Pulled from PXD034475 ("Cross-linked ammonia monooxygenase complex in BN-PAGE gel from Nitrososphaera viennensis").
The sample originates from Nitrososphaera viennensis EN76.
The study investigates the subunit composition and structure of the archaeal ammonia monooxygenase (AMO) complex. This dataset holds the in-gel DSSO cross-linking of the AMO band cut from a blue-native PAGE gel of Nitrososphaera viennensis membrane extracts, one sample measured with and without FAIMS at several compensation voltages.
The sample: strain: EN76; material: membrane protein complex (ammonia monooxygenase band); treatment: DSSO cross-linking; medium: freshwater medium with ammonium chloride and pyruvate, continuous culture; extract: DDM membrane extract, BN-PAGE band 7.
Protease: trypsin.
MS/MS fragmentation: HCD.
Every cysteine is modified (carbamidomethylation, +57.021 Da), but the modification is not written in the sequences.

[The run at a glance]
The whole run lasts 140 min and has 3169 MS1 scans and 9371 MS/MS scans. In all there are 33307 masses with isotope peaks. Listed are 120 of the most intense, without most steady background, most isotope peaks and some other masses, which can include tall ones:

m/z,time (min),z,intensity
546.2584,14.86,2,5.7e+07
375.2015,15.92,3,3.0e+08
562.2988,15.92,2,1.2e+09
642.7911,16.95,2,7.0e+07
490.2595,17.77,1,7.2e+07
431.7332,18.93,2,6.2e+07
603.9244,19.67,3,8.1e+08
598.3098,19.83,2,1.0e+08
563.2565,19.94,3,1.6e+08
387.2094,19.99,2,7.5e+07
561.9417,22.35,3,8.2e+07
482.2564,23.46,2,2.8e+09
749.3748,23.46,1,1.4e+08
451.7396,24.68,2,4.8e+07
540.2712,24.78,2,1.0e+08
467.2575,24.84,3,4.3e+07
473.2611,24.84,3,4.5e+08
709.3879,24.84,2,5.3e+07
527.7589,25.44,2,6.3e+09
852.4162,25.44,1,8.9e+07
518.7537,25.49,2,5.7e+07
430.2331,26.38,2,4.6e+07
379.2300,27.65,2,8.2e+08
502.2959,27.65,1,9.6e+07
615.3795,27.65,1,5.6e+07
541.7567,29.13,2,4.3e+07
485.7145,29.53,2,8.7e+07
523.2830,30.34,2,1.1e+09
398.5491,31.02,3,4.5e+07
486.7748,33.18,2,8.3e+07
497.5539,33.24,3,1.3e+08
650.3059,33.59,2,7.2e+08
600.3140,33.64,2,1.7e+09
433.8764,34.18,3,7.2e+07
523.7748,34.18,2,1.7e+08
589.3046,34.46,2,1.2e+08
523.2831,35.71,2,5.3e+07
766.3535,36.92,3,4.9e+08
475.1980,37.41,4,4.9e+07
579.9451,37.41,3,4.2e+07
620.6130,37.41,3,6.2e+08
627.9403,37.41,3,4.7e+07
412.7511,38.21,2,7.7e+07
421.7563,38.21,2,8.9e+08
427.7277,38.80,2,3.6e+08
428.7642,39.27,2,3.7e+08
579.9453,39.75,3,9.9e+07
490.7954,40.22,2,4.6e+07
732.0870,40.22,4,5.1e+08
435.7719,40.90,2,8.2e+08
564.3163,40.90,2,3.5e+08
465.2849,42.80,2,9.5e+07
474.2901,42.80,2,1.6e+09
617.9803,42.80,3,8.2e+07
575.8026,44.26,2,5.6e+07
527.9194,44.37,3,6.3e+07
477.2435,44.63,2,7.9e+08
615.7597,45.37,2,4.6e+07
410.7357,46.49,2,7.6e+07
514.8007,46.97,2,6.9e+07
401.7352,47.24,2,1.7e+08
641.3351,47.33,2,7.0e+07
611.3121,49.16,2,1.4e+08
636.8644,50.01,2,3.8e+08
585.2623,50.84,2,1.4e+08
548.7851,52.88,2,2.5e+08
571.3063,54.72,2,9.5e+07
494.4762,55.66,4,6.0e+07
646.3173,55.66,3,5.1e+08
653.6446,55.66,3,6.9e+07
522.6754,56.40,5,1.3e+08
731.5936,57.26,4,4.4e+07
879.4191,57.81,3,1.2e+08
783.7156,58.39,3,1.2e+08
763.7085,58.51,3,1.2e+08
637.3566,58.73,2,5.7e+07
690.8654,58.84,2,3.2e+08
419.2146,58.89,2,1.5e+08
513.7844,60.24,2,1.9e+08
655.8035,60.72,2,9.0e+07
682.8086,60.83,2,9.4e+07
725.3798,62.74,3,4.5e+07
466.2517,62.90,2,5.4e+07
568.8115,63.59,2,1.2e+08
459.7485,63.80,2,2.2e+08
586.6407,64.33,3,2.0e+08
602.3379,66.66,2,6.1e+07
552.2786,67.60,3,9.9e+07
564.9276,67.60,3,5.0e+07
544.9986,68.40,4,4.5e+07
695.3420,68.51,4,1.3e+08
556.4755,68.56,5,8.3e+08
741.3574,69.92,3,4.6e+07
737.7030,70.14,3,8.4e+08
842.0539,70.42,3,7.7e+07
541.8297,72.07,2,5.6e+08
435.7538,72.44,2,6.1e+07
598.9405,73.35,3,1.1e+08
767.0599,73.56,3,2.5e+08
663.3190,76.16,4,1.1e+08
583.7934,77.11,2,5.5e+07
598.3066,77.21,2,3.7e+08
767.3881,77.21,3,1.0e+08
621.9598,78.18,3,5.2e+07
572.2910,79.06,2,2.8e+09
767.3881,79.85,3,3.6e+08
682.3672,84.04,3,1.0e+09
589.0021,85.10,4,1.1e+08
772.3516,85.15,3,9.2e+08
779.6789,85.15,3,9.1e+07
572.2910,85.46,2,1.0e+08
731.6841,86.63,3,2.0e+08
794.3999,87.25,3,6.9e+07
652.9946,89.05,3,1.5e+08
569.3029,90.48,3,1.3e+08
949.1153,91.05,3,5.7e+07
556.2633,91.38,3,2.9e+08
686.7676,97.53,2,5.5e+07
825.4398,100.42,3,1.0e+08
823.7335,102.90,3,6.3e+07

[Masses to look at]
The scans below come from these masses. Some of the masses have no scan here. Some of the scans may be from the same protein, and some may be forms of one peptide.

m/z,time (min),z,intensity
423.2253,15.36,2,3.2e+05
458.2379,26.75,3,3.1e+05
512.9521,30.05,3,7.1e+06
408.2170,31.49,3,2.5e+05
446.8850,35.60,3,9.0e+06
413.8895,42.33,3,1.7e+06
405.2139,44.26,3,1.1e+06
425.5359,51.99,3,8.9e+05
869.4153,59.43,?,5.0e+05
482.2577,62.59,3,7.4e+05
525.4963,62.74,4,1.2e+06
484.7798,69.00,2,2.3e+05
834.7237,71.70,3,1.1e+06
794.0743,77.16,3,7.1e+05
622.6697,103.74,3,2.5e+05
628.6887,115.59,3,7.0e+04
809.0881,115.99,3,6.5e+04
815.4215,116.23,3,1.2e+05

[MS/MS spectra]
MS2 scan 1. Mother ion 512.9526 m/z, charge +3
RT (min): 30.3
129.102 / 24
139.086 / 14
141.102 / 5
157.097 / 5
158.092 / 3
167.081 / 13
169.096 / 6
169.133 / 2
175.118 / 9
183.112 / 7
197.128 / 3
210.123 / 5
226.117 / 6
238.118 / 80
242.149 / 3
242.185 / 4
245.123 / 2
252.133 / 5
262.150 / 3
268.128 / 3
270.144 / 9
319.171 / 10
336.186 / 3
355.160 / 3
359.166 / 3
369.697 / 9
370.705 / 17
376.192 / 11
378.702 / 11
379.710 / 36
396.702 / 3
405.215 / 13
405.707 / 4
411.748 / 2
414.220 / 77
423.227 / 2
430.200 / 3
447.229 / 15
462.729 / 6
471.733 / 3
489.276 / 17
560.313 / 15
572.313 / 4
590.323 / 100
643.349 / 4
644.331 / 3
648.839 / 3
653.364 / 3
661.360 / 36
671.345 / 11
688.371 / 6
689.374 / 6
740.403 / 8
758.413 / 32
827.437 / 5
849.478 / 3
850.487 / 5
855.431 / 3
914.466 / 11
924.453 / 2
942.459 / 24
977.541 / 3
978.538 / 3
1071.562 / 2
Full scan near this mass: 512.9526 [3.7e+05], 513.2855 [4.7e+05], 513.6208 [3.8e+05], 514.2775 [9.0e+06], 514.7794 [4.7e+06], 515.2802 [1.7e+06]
Candidates, best first:
1. IKPQEGPVQIQGSR (prob. 90%)
From: Peptidase (NVIE_000010, A0A060HLW8)
Fragment assignments: {"489.276": "b9++", "447.229": "y4", "560.313": "y5", "671.345": "y6-NH3", "319.171": "y3", "175.118": "y1", "688.371": "y6", "242.185": "b2", "978.538": "b9 M+1", "849.478": "b8", "262.150": "y2", "653.364": "b6", "977.541": "b9", "430.200": "y4-NH3", "158.092": "y1-NH3", "245.123": "y2-NH3"}

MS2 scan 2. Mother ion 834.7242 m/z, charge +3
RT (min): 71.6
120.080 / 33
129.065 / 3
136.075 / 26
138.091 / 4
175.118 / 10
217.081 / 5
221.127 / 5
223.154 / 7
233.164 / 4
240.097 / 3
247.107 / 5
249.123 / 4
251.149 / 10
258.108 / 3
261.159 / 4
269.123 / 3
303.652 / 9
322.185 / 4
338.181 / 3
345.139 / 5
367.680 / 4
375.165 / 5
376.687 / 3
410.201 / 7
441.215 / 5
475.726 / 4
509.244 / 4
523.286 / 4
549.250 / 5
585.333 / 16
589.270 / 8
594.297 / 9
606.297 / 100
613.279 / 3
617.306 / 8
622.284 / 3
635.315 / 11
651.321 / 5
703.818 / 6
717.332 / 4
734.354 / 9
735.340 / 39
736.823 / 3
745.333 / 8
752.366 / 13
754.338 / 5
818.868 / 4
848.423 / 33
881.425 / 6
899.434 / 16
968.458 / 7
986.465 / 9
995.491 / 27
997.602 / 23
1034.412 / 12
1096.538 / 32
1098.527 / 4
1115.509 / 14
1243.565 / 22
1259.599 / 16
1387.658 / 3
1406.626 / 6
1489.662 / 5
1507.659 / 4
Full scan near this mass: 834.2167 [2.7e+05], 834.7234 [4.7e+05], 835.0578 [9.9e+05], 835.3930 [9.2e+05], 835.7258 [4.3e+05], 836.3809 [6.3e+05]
Candidates, best first:
1. HLASGQGTFSEQYTFLEPGNYR (prob. 99%)
From: Uncharacterized protein (NVIE_014240, A0A060HGA7)
Fragment assignments: {"606.297": "y5", "735.340": "y6", "120.080": "imm F", "848.423": "y7", "1096.538": "y9", "995.491": "y8", "136.075": "imm Y", "1243.565": "b12", "899.434": "b9", "1259.599": "y10", "1115.509": "b11", "752.366": "b8", "251.149": "b2", "175.118": "y1", "734.354": "b8-H2O", "303.652": "y5++", "986.465": "b10", "594.297": "b6", "745.333": "b14-H2O++", "589.270": "y5-NH3", "223.154": "a2", "968.458": "b10-H2O", "703.818": "b13++", "881.425": "b9-H2O", "1406.626": "b13", "754.338": "b14++", "221.127": "internal TF-CO", "1489.662": "b14-H2O", "217.081": "internal SE", "651.321": "b7", "345.139": "internal SEQ", "549.250": "b11-H2O++", "441.215": "b9-H2O++", "249.123": "internal TF", "717.332": "y6-H2O", "261.159": "internal FL", "367.680": "b8-H2O++", "509.244": "y4", "233.164": "internal FL-CO", "818.868": "b15-H2O++", "322.185": "b3", "240.097": "internal EQ-H2O", "258.108": "internal EQ", "1387.658": "y11", "613.279": "b12-H2O++", "269.123": "internal PGN", "622.284": "b12++", "338.181": "y2", "376.687": "b8++"}

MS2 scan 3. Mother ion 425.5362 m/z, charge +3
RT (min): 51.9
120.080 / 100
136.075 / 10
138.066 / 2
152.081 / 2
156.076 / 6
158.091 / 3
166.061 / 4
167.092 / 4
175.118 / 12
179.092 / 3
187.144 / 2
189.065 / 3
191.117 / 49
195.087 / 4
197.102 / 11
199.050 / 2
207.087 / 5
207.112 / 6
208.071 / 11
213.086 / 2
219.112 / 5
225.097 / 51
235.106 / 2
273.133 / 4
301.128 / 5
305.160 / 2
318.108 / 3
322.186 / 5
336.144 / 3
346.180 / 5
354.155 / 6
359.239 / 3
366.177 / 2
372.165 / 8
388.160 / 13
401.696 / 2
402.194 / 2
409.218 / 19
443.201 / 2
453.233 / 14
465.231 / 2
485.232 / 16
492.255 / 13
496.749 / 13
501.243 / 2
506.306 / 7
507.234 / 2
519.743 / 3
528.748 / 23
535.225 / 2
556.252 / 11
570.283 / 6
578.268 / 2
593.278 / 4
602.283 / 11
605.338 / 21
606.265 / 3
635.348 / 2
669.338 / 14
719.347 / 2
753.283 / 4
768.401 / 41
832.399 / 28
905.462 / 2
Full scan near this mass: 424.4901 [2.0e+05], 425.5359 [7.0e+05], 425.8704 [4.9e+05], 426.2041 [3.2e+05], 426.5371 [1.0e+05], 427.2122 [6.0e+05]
Candidates, best first:
1. AFSHYLM[+15.9949]SFR (prob. 99%)
From: Putative Sulfotransferase domain protein (NVIE_021720, A0A060HTL7)
Fragment assignments: {"120.080": "imm F", "225.097": "internal SH", "191.117": "a2", "768.401": "y6-CH4SO", "832.399": "y6", "528.748": "y8++", "605.338": "y5-CH4SO", "409.218": "y3", "485.232": "y7++", "453.233": "y7-CH4SO++", "669.338": "y5", "492.255": "y4-CH4SO", "388.160": "internal SHY", "496.749": "y8-CH4SO++", "175.118": "y1", "197.102": "internal SH-CO", "602.283": "y9++", "556.252": "y4", "136.075": "imm Y", "372.165": "internal FSH", "207.112": "internal FS-CO", "570.283": "y9-CH4SO++", "354.155": "internal FSH-H2O", "322.186": "y2", "219.112": "b2", "207.087": "internal SH-H2O", "301.128": "internal HY", "273.133": "internal HY-CO", "593.278": "y9-H2O++", "606.265": "b5", "519.743": "y8-H2O++", "158.091": "y1-NH3", "905.462": "y7-CH4SO", "535.225": "internal FSHY", "235.106": "internal FS", "719.347": "b6", "305.160": "y2-NH3", "443.201": "b4", "578.268": "a5", "501.243": "internal SHYL"}

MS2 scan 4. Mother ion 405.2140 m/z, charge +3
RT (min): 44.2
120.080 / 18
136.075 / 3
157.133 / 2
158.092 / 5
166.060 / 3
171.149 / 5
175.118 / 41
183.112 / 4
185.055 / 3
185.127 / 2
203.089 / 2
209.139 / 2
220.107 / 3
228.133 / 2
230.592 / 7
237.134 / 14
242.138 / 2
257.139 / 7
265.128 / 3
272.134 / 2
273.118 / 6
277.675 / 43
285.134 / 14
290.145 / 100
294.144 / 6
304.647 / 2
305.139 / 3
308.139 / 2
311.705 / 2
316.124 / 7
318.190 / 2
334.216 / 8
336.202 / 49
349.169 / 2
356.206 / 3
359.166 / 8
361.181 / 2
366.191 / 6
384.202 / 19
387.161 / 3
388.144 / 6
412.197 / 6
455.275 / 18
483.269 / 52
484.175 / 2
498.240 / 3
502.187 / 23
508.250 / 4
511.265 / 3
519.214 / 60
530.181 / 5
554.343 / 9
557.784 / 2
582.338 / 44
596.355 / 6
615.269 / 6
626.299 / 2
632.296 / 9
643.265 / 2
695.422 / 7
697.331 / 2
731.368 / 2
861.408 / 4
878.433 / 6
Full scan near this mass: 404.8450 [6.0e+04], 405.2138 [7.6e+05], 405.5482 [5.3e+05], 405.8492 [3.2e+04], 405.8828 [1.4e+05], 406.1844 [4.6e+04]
Candidates, best first:
1. VVHFVLNN[+0.9840]DR (prob. 99%)
From: Uncharacterized protein (NVIE_014240, A0A060HGA7)
Fragment assignments: {"290.145": "y2", "519.214": "y4", "483.269": "b4", "336.202": "b3", "582.338": "b5", "175.118": "y1", "502.187": "y4-NH3", "384.202": "internal VHF", "455.275": "a4", "120.080": "imm F", "237.134": "internal VH", "285.134": "internal HF", "554.343": "a5", "632.296": "y5", "257.139": "internal HF-CO", "695.422": "b6", "615.269": "y5-NH3", "273.118": "y2-NH3", "878.433": "y7", "388.144": "y3-NH3", "158.092": "y1-NH3", "171.149": "a2", "508.250": "y8++", "861.408": "y7-NH3", "387.161": "y3-H2O", "209.139": "internal VH-CO", "557.784": "y9++", "318.190": "b3-H2O", "272.134": "y2-H2O", "731.368": "y6", "308.139": "y5-NH3++", "228.133": "internal LN", "242.138": "b4++", "203.089": "y3++"}

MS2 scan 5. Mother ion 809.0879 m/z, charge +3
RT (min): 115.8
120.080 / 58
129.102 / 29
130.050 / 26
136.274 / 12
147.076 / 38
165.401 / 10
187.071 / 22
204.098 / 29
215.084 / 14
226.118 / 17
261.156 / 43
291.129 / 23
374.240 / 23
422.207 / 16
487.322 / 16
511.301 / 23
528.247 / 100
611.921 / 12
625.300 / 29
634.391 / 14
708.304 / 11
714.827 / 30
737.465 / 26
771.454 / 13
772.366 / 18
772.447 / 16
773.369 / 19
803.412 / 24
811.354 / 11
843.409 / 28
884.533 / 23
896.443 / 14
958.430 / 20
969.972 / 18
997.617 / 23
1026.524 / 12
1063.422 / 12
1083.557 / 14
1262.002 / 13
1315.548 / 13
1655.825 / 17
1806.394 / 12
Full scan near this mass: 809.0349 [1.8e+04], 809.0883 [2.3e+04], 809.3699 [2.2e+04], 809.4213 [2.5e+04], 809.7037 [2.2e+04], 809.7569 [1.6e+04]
Candidates, best first:
1. M[+15.9949]LAVD[-18.0106]PFADENNLILHFLINK (prob. 75%)
2. other (prob. 25%)
From: Peptidase (NVIE_000010, A0A060HLW8), if the peptide is right
Fragment assignments: {"528.247": "b5", "120.080": "imm F", "261.156": "y2", "625.300": "b6", "129.102": "y1-H2O", "843.409": "b8", "803.412": "precursor-NH3+++", "884.533": "y7", "511.301": "internal ILHF", "997.617": "y8", "374.240": "y3", "187.071": "internal AD", "958.430": "b9", "969.972": "b17++", "772.366": "b7", "487.322": "y4", "634.391": "y5", "896.443": "b16++", "1315.548": "b12", "771.454": "y6", "1026.524": "b18++"}

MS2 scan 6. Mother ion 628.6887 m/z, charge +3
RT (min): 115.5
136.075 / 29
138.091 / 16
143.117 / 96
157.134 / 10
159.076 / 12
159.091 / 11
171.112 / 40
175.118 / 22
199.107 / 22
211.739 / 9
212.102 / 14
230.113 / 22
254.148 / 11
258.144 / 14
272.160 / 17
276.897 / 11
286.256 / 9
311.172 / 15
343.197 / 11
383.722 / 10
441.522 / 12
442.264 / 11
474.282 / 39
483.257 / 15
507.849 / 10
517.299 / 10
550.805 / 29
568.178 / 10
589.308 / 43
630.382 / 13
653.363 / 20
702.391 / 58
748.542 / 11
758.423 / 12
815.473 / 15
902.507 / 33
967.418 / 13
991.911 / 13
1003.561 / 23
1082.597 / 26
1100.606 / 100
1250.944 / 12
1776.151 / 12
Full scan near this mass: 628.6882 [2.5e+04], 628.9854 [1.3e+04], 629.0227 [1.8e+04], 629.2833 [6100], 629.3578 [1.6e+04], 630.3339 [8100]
Candidates, best first:
1. AVSALAGTLPTSLIDWLR (prob. 99%)
From: Putative Sulfotransferase domain protein (NVIE_021720, A0A060HTL7)
Fragment assignments: {"1100.606": "y9", "143.117": "a2", "702.391": "y5", "589.308": "y4", "171.112": "b2", "474.282": "y3", "902.507": "y7", "550.805": "y9++", "1082.597": "y9-H2O", "1003.561": "y8", "199.107": "internal PT", "175.118": "y1", "230.113": "internal AGT", "653.363": "b8-H2O", "272.160": "internal SAL", "311.172": "b4-H2O", "815.473": "y6", "258.144": "b3", "212.102": "internal AGT-H2O", "159.076": "internal SA", "343.197": "internal SALA", "254.148": "internal SAL-H2O", "442.264": "b5", "159.091": "imm W"}

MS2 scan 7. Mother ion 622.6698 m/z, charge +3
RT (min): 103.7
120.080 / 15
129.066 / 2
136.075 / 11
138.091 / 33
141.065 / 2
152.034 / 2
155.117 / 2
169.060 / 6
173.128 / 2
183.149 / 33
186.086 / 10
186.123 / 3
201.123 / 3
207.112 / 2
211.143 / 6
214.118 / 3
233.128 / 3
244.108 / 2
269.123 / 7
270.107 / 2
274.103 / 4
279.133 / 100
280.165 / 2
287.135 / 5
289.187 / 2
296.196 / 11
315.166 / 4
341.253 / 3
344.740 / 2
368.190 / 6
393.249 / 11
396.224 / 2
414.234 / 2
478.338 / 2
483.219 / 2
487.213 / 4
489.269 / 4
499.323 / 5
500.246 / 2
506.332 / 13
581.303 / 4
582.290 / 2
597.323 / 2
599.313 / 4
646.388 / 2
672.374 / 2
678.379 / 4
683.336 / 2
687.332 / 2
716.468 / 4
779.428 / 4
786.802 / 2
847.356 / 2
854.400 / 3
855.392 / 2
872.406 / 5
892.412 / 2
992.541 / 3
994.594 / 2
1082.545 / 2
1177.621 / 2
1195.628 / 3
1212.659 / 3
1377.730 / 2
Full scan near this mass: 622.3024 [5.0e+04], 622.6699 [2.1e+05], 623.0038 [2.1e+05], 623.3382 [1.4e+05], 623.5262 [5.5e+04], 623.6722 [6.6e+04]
Candidates, best first: unidentified

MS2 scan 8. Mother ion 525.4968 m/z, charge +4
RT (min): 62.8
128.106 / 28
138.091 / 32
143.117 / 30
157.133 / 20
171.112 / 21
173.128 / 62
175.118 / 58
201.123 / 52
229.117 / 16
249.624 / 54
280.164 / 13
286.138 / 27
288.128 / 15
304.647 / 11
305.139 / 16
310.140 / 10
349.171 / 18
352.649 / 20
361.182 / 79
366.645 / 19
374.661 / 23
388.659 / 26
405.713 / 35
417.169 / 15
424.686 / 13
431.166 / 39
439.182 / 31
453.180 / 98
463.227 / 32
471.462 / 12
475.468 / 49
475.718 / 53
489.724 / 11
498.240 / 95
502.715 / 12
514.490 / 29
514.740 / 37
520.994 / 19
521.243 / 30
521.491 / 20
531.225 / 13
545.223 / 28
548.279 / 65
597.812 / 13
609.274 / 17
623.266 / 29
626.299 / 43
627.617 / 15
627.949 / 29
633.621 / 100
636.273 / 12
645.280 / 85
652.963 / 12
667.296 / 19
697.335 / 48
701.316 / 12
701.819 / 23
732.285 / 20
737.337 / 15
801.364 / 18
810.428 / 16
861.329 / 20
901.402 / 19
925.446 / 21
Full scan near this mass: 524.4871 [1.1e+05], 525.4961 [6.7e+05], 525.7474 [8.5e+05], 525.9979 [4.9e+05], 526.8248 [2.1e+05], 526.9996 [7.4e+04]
Candidates, best first: no reliable match

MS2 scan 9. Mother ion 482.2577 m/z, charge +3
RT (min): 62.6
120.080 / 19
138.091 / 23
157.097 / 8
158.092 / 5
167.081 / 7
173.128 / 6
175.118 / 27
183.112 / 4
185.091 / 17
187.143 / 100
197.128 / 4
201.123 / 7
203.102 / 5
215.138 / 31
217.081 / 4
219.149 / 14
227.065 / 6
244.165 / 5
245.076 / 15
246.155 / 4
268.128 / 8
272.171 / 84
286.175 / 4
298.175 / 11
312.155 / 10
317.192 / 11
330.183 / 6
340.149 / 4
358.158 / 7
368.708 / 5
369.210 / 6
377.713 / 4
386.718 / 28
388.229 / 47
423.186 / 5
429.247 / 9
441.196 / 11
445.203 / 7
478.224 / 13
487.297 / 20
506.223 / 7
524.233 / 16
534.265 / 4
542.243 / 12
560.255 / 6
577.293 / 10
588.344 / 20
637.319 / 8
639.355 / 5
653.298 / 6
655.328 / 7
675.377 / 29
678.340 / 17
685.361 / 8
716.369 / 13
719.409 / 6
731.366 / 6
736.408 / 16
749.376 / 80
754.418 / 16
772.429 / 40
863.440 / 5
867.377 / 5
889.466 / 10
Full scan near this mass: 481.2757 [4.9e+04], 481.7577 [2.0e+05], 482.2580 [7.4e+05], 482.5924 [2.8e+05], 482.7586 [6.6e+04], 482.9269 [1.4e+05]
Candidates, best first:
1. EDITTIPSTVAAAR (prob. 99%)
From: Acetoacetyl-CoA thiolase (NVIE_020330, A0A060HM92)
Fragment assignments: {"388.229": "y4", "772.429": "y8", "675.377": "y7", "386.718": "y8++", "175.118": "y1", "588.344": "y6", "487.297": "y5", "754.418": "y8-H2O", "245.076": "b2", "542.243": "b5-H2O", "298.175": "internal IPS", "441.196": "b4-H2O", "317.192": "y3", "358.158": "b3", "655.328": "b6-H2O", "227.065": "b2-H2O", "560.255": "b5", "158.092": "y1-NH3", "340.149": "b3-H2O", "246.155": "y2", "217.081": "a2", "377.713": "y8-H2O++"}

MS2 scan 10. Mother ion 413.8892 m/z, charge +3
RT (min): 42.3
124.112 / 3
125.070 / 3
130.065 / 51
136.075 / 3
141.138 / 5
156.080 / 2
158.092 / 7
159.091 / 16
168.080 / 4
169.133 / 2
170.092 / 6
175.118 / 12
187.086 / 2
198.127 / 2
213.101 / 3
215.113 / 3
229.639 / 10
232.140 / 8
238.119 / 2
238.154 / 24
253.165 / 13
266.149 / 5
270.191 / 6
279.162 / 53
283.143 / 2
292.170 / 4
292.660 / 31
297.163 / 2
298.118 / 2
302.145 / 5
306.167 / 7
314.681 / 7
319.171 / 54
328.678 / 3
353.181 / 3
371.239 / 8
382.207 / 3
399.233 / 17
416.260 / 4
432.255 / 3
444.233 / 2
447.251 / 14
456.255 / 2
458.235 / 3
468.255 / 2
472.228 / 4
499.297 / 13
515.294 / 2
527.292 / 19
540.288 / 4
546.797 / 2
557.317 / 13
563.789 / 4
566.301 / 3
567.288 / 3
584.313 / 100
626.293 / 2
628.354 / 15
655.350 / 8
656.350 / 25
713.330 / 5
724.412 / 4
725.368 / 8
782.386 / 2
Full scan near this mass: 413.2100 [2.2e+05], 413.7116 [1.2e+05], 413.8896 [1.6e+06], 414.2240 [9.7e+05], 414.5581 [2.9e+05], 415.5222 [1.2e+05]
Candidates, best first: no peptide assigned

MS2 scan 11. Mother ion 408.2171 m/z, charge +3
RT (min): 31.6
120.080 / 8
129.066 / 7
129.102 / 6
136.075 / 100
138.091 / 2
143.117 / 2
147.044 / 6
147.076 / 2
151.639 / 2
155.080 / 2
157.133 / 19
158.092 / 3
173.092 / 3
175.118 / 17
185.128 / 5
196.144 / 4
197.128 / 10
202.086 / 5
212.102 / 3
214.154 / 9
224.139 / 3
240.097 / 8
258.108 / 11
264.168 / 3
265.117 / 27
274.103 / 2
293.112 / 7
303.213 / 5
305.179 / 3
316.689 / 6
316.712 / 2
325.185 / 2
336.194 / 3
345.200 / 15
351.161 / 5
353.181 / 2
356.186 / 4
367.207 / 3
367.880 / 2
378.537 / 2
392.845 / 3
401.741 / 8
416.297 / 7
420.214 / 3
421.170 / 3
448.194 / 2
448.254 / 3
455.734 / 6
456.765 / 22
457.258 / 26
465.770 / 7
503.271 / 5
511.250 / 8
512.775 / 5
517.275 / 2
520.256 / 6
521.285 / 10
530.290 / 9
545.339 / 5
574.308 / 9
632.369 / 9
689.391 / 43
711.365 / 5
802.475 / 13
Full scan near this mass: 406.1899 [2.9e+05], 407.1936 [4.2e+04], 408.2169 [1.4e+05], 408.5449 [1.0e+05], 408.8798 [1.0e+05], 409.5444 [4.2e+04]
Candidates, best first:
1. YEQIGSELKR (prob. 99%)
From: Chromosome segregation protein SMC (NVIE_003250, A0A060HLQ4)
Fragment assignments: {"136.075": "imm Y", "689.391": "y6", "265.117": "a2", "457.258": "y8-NH3++", "456.765": "y8-H2O++", "175.118": "y1", "345.200": "y6++", "802.475": "y7", "258.108": "internal EQ", "521.285": "y9-H2O++", "632.369": "y5", "530.290": "y9++", "401.741": "y7++", "240.097": "internal EQ-H2O", "416.297": "y3", "293.112": "b2", "465.770": "y8++", "316.689": "y5++", "545.339": "y4", "303.213": "y2", "421.170": "b3", "264.168": "y4-H2O++", "158.092": "y1-NH3", "336.194": "y6-H2O++", "274.103": "internal GSE"}

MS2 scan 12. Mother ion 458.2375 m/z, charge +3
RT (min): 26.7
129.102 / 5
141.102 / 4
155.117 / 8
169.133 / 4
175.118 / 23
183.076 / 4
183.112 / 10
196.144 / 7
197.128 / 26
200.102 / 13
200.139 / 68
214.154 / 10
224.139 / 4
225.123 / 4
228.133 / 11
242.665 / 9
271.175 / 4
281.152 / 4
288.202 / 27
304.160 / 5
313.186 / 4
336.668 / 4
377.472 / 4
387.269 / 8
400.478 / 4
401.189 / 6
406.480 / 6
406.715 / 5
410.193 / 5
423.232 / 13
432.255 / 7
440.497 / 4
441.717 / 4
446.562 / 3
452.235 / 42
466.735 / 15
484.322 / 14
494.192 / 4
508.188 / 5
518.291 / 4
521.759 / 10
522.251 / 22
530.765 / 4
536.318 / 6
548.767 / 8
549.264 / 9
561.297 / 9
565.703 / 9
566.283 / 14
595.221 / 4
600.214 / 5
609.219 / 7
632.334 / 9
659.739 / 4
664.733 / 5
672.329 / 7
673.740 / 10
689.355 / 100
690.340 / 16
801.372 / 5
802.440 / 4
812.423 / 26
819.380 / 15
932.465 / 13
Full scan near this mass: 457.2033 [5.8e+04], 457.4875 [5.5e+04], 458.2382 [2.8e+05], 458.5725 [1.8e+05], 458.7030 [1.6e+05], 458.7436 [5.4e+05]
Candidates, best first:
1. QLAQLEEEKER (prob. 99%)
From: Chromosome segregation protein SMC (NVIE_003250, A0A060HLQ4)
Fragment assignments: {"452.235": "precursor-H2O+++", "175.118": "y1", "522.251": "y8-NH3++", "690.340": "y5", "466.735": "y7++", "819.380": "y6", "566.283": "y9++", "932.465": "y7", "423.232": "b4-H2O", "214.154": "a2", "521.759": "y8-H2O++", "561.297": "y4", "672.329": "y5-H2O", "432.255": "y3", "536.318": "b5-H2O", "401.189": "y6-H2O++", "304.160": "y2", "801.372": "y6-H2O", "410.193": "y6++", "313.186": "b3", "224.139": "b2-H2O", "530.765": "y8++", "225.123": "b2-NH3", "336.668": "y5-H2O++", "281.152": "y4++"}

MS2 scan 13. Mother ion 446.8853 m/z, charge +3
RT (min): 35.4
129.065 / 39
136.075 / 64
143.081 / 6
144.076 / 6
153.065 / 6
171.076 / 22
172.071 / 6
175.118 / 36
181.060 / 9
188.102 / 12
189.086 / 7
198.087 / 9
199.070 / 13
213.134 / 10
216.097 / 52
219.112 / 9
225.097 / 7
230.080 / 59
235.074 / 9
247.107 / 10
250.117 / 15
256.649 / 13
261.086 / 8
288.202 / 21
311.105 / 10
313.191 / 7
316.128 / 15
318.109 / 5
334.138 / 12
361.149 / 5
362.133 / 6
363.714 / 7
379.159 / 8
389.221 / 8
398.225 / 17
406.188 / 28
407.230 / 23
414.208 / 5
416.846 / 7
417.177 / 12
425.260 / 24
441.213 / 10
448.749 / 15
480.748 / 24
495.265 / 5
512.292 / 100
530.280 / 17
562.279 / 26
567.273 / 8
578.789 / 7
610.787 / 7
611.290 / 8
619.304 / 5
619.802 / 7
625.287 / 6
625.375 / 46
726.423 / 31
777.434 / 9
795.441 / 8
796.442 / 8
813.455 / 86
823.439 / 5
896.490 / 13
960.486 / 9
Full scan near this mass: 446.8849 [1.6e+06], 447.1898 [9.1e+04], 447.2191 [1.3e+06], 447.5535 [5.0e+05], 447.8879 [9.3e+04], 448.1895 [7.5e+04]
Candidates, best first:
1. TNYM[+15.9949]STISHLR (prob. 99%)
From: DNA-directed RNA polymerase subunit beta (rpoB, A0A060HG39)
Fragment assignments: {"512.292": "y4", "813.455": "y7", "136.075": "imm Y", "216.097": "b2", "625.375": "y5", "175.118": "y1", "726.423": "y6", "562.279": "y9++", "425.260": "y3", "480.748": "y8++", "407.230": "y7++", "171.076": "internal ST-H2O", "288.202": "y2", "398.225": "y7-H2O++", "530.280": "y9-CH4SO++", "448.749": "y8-CH4SO++", "199.070": "b2-NH3", "896.490": "y8-CH4SO", "256.649": "y4++", "188.102": "a2", "441.213": "precursor-NH3+++", "311.105": "internal YM[+15.9949]", "213.134": "y3++", "235.074": "internal M[+15.9949]S", "198.087": "b2-H2O", "960.486": "y8", "611.290": "y10-NH3++ M+1", "796.442": "y7-H2O M+1", "379.159": "b3", "795.441": "y7-H2O", "610.787": "y10-NH3++", "619.802": "y10++ M+1", "225.097": "internal SH", "189.086": "internal ST", "313.191": "y5++", "363.714": "y6++", "362.133": "b3-NH3", "619.304": "y10++", "361.149": "b3-H2O", "495.265": "y4-NH3"}

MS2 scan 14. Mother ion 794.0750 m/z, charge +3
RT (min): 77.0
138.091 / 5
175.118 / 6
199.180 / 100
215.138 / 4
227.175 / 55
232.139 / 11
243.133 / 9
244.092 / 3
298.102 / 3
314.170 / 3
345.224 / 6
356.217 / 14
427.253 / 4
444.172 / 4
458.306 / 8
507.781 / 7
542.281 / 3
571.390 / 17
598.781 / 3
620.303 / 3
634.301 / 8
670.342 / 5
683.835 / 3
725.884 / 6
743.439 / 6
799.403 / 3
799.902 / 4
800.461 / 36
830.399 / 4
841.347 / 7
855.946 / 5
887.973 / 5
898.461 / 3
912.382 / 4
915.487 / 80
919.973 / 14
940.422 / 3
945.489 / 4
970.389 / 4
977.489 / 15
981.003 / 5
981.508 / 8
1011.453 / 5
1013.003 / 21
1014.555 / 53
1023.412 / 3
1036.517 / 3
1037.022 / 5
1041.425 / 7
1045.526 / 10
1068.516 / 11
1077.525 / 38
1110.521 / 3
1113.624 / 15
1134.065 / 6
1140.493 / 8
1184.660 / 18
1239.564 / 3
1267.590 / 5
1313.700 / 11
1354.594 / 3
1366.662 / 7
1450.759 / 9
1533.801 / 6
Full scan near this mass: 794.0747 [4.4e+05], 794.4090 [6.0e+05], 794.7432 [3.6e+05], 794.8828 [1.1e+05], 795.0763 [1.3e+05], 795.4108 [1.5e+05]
Candidates, best first:
1. LLEADGAIM[+15.9949]HEAVVN[+0.9840]GGDILIGR (prob. 99%)
From: DNA-directed RNA polymerase subunit beta (rpoB, A0A060HG39)
Fragment assignments: {"199.180": "a2", "915.487": "y9", "227.175": "b2", "1014.555": "y10", "1077.525": "y21++", "800.461": "y8", "1013.003": "y20++", "1184.660": "y12", "571.390": "y5", "977.489": "y19++", "1113.624": "y11", "356.217": "b3", "919.973": "y18++", "1068.516": "y21-H2O++", "232.139": "y2", "1313.700": "y13", "1045.526": "y21-CH4SO++", "243.133": "internal LE", "1450.759": "y14", "981.508": "y20-CH4SO++ M+1", "634.301": "b12++", "458.306": "y4", "507.781": "y10++", "1366.662": "b13", "725.884": "y14++", "1134.065": "y22++", "345.224": "y3", "743.439": "y7", "1533.801": "y15-CH4SO", "175.118": "y1", "981.003": "y20-CH4SO++", "887.973": "y18-CH4SO++", "670.342": "b7", "1267.590": "b12", "855.946": "y16++", "215.138": "internal LE-CO", "427.253": "b4", "799.902": "y15++ M+1", "945.489": "y19-CH4SO++", "314.170": "internal LEA", "598.781": "b11++", "799.403": "y15++", "542.281": "b5", "898.461": "y9-NH3", "244.092": "internal ADG", "683.835": "b13++"}

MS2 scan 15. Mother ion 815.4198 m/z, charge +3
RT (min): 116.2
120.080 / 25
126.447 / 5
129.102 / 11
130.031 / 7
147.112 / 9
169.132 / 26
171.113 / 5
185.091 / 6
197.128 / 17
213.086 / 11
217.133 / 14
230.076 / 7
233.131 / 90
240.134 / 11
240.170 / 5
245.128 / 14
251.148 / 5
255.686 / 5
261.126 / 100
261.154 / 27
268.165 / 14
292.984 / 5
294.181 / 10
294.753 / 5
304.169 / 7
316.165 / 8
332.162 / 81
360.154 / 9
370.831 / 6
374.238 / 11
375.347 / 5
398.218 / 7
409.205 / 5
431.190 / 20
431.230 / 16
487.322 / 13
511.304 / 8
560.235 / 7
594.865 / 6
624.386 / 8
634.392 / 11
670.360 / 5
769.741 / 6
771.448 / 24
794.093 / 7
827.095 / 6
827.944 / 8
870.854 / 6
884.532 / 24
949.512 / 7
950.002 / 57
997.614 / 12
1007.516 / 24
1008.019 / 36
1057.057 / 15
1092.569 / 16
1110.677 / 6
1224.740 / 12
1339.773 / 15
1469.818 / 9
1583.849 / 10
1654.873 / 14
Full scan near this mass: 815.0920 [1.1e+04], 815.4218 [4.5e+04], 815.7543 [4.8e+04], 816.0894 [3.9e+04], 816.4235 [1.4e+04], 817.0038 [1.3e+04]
Candidates, best first:
1. M[+15.9949]LAVDPFADEN[+0.9840]NLILHFLINK (prob. 90%)
2. M[+15.9949]LAVDPFADENN[+0.9840]LILHFLINK (prob. 5%)
Positional isomers that this scan does not fully resolve.
From: Peptidase (NVIE_000010, A0A060HLW8)
Fragment assignments, taking the likeliest candidate: {"261.126": "b2", "233.131": "a2", "332.162": "b3", "950.002": "y16++", "1008.019": "y17++ M+1", "261.154": "y2", "120.080": "imm F", "1007.516": "y17++", "771.448": "y6", "884.532": "y7", "431.190": "internal DPFA", "197.128": "b2-CH4SO", "431.230": "b4", "1057.057": "y18++", "1339.773": "y11", "268.165": "b3-CH4SO", "245.128": "internal PF", "1654.873": "y14", "217.133": "internal PF-CO", "487.322": "y4", "997.614": "y8", "1224.740": "y10", "129.102": "y1-H2O", "213.086": "internal DP", "374.238": "y3", "634.392": "y5", "1583.849": "y13", "147.112": "y1", "360.154": "internal DPF", "511.304": "internal ILHF", "316.165": "internal PFA", "827.944": "y14++", "304.169": "a3", "398.218": "internal LHF", "230.076": "internal N[+0.9840]N", "560.235": "internal PFADE", "794.093": "precursor-CH4SO+++", "185.091": "internal DP-CO", "171.113": "internal AV", "251.148": "internal LH"}

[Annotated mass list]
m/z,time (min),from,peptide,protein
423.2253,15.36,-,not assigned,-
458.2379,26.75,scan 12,QLAQLEEEKER,Chromosome segregation protein SMC (A0A060HLQ4)
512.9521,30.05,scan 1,IKPQEGPVQIQGSR,Peptidase (A0A060HLW8)
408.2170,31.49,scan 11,YEQIGSELKR,Chromosome segregation protein SMC (A0A060HLQ4)
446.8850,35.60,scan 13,TNYM[+15.9949]STISHLR,rpoB
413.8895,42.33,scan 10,not assigned,-
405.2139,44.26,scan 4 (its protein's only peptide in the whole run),VVHFVLNN[+0.9840]DR,Uncharacterized protein (A0A060HGA7) (rests on one peptide)
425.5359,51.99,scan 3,AFSHYLM[+15.9949]SFR,Putative Sulfotransferase domain protein (A0A060HTL7)
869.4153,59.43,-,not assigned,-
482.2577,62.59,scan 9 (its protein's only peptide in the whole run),EDITTIPSTVAAAR,Acetoacetyl-CoA thiolase (A0A060HM92) (rests on one peptide)
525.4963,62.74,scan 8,not assigned,-
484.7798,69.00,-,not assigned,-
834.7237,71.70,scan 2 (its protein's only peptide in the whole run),HLASGQGTFSEQYTFLEPGNYR,Uncharacterized protein (A0A060HGA7) (rests on one peptide)
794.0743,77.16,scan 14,LLEADGAIM[+15.9949]HEAVVN[+0.9840]GGDILIGR,rpoB
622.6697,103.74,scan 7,not assigned,-
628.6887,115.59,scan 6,AVSALAGTLPTSLIDWLR,Putative Sulfotransferase domain protein (A0A060HTL7)
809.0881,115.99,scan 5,M[+15.9949]LAVD[-18.0106]PFADENNLILHFLINK (uncertain),"Peptidase (A0A060HLW8), if the peptide is right"
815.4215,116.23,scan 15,M[+15.9949]LAVDPFADEN[+0.9840]NLILHFLINK (site uncertain),Peptidase (A0A060HLW8)

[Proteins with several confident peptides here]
- Scans 1 and 15: 2 peptides of Peptidase (NVIE_000010, A0A060HLW8). These scans cover residues 118-131 and 281-301 of its 479 residues. Scan 5 may belong here too.
- Scans 2 and 4: 2 peptides of Uncharacterized protein (NVIE_014240, A0A060HGA7). These scans cover residues 279-288 and 374-395 of its 621 residues.
- Scans 3 and 6: 2 peptides of Putative Sulfotransferase domain protein (NVIE_021720, A0A060HTL7). These scans cover residues 131-140 and 247-264 of its 311 residues.
- Scans 11 and 12: 2 peptides of Chromosome segregation protein SMC (NVIE_003250, A0A060HLQ4). These scans cover residues 216-225 and 839-849 of its 1184 residues.
- Scans 13 and 14: 2 peptides of DNA-directed RNA polymerase subunit beta (rpoB, A0A060HG39). These scans cover residues 385-395 and 756-778 of its 1085 residues.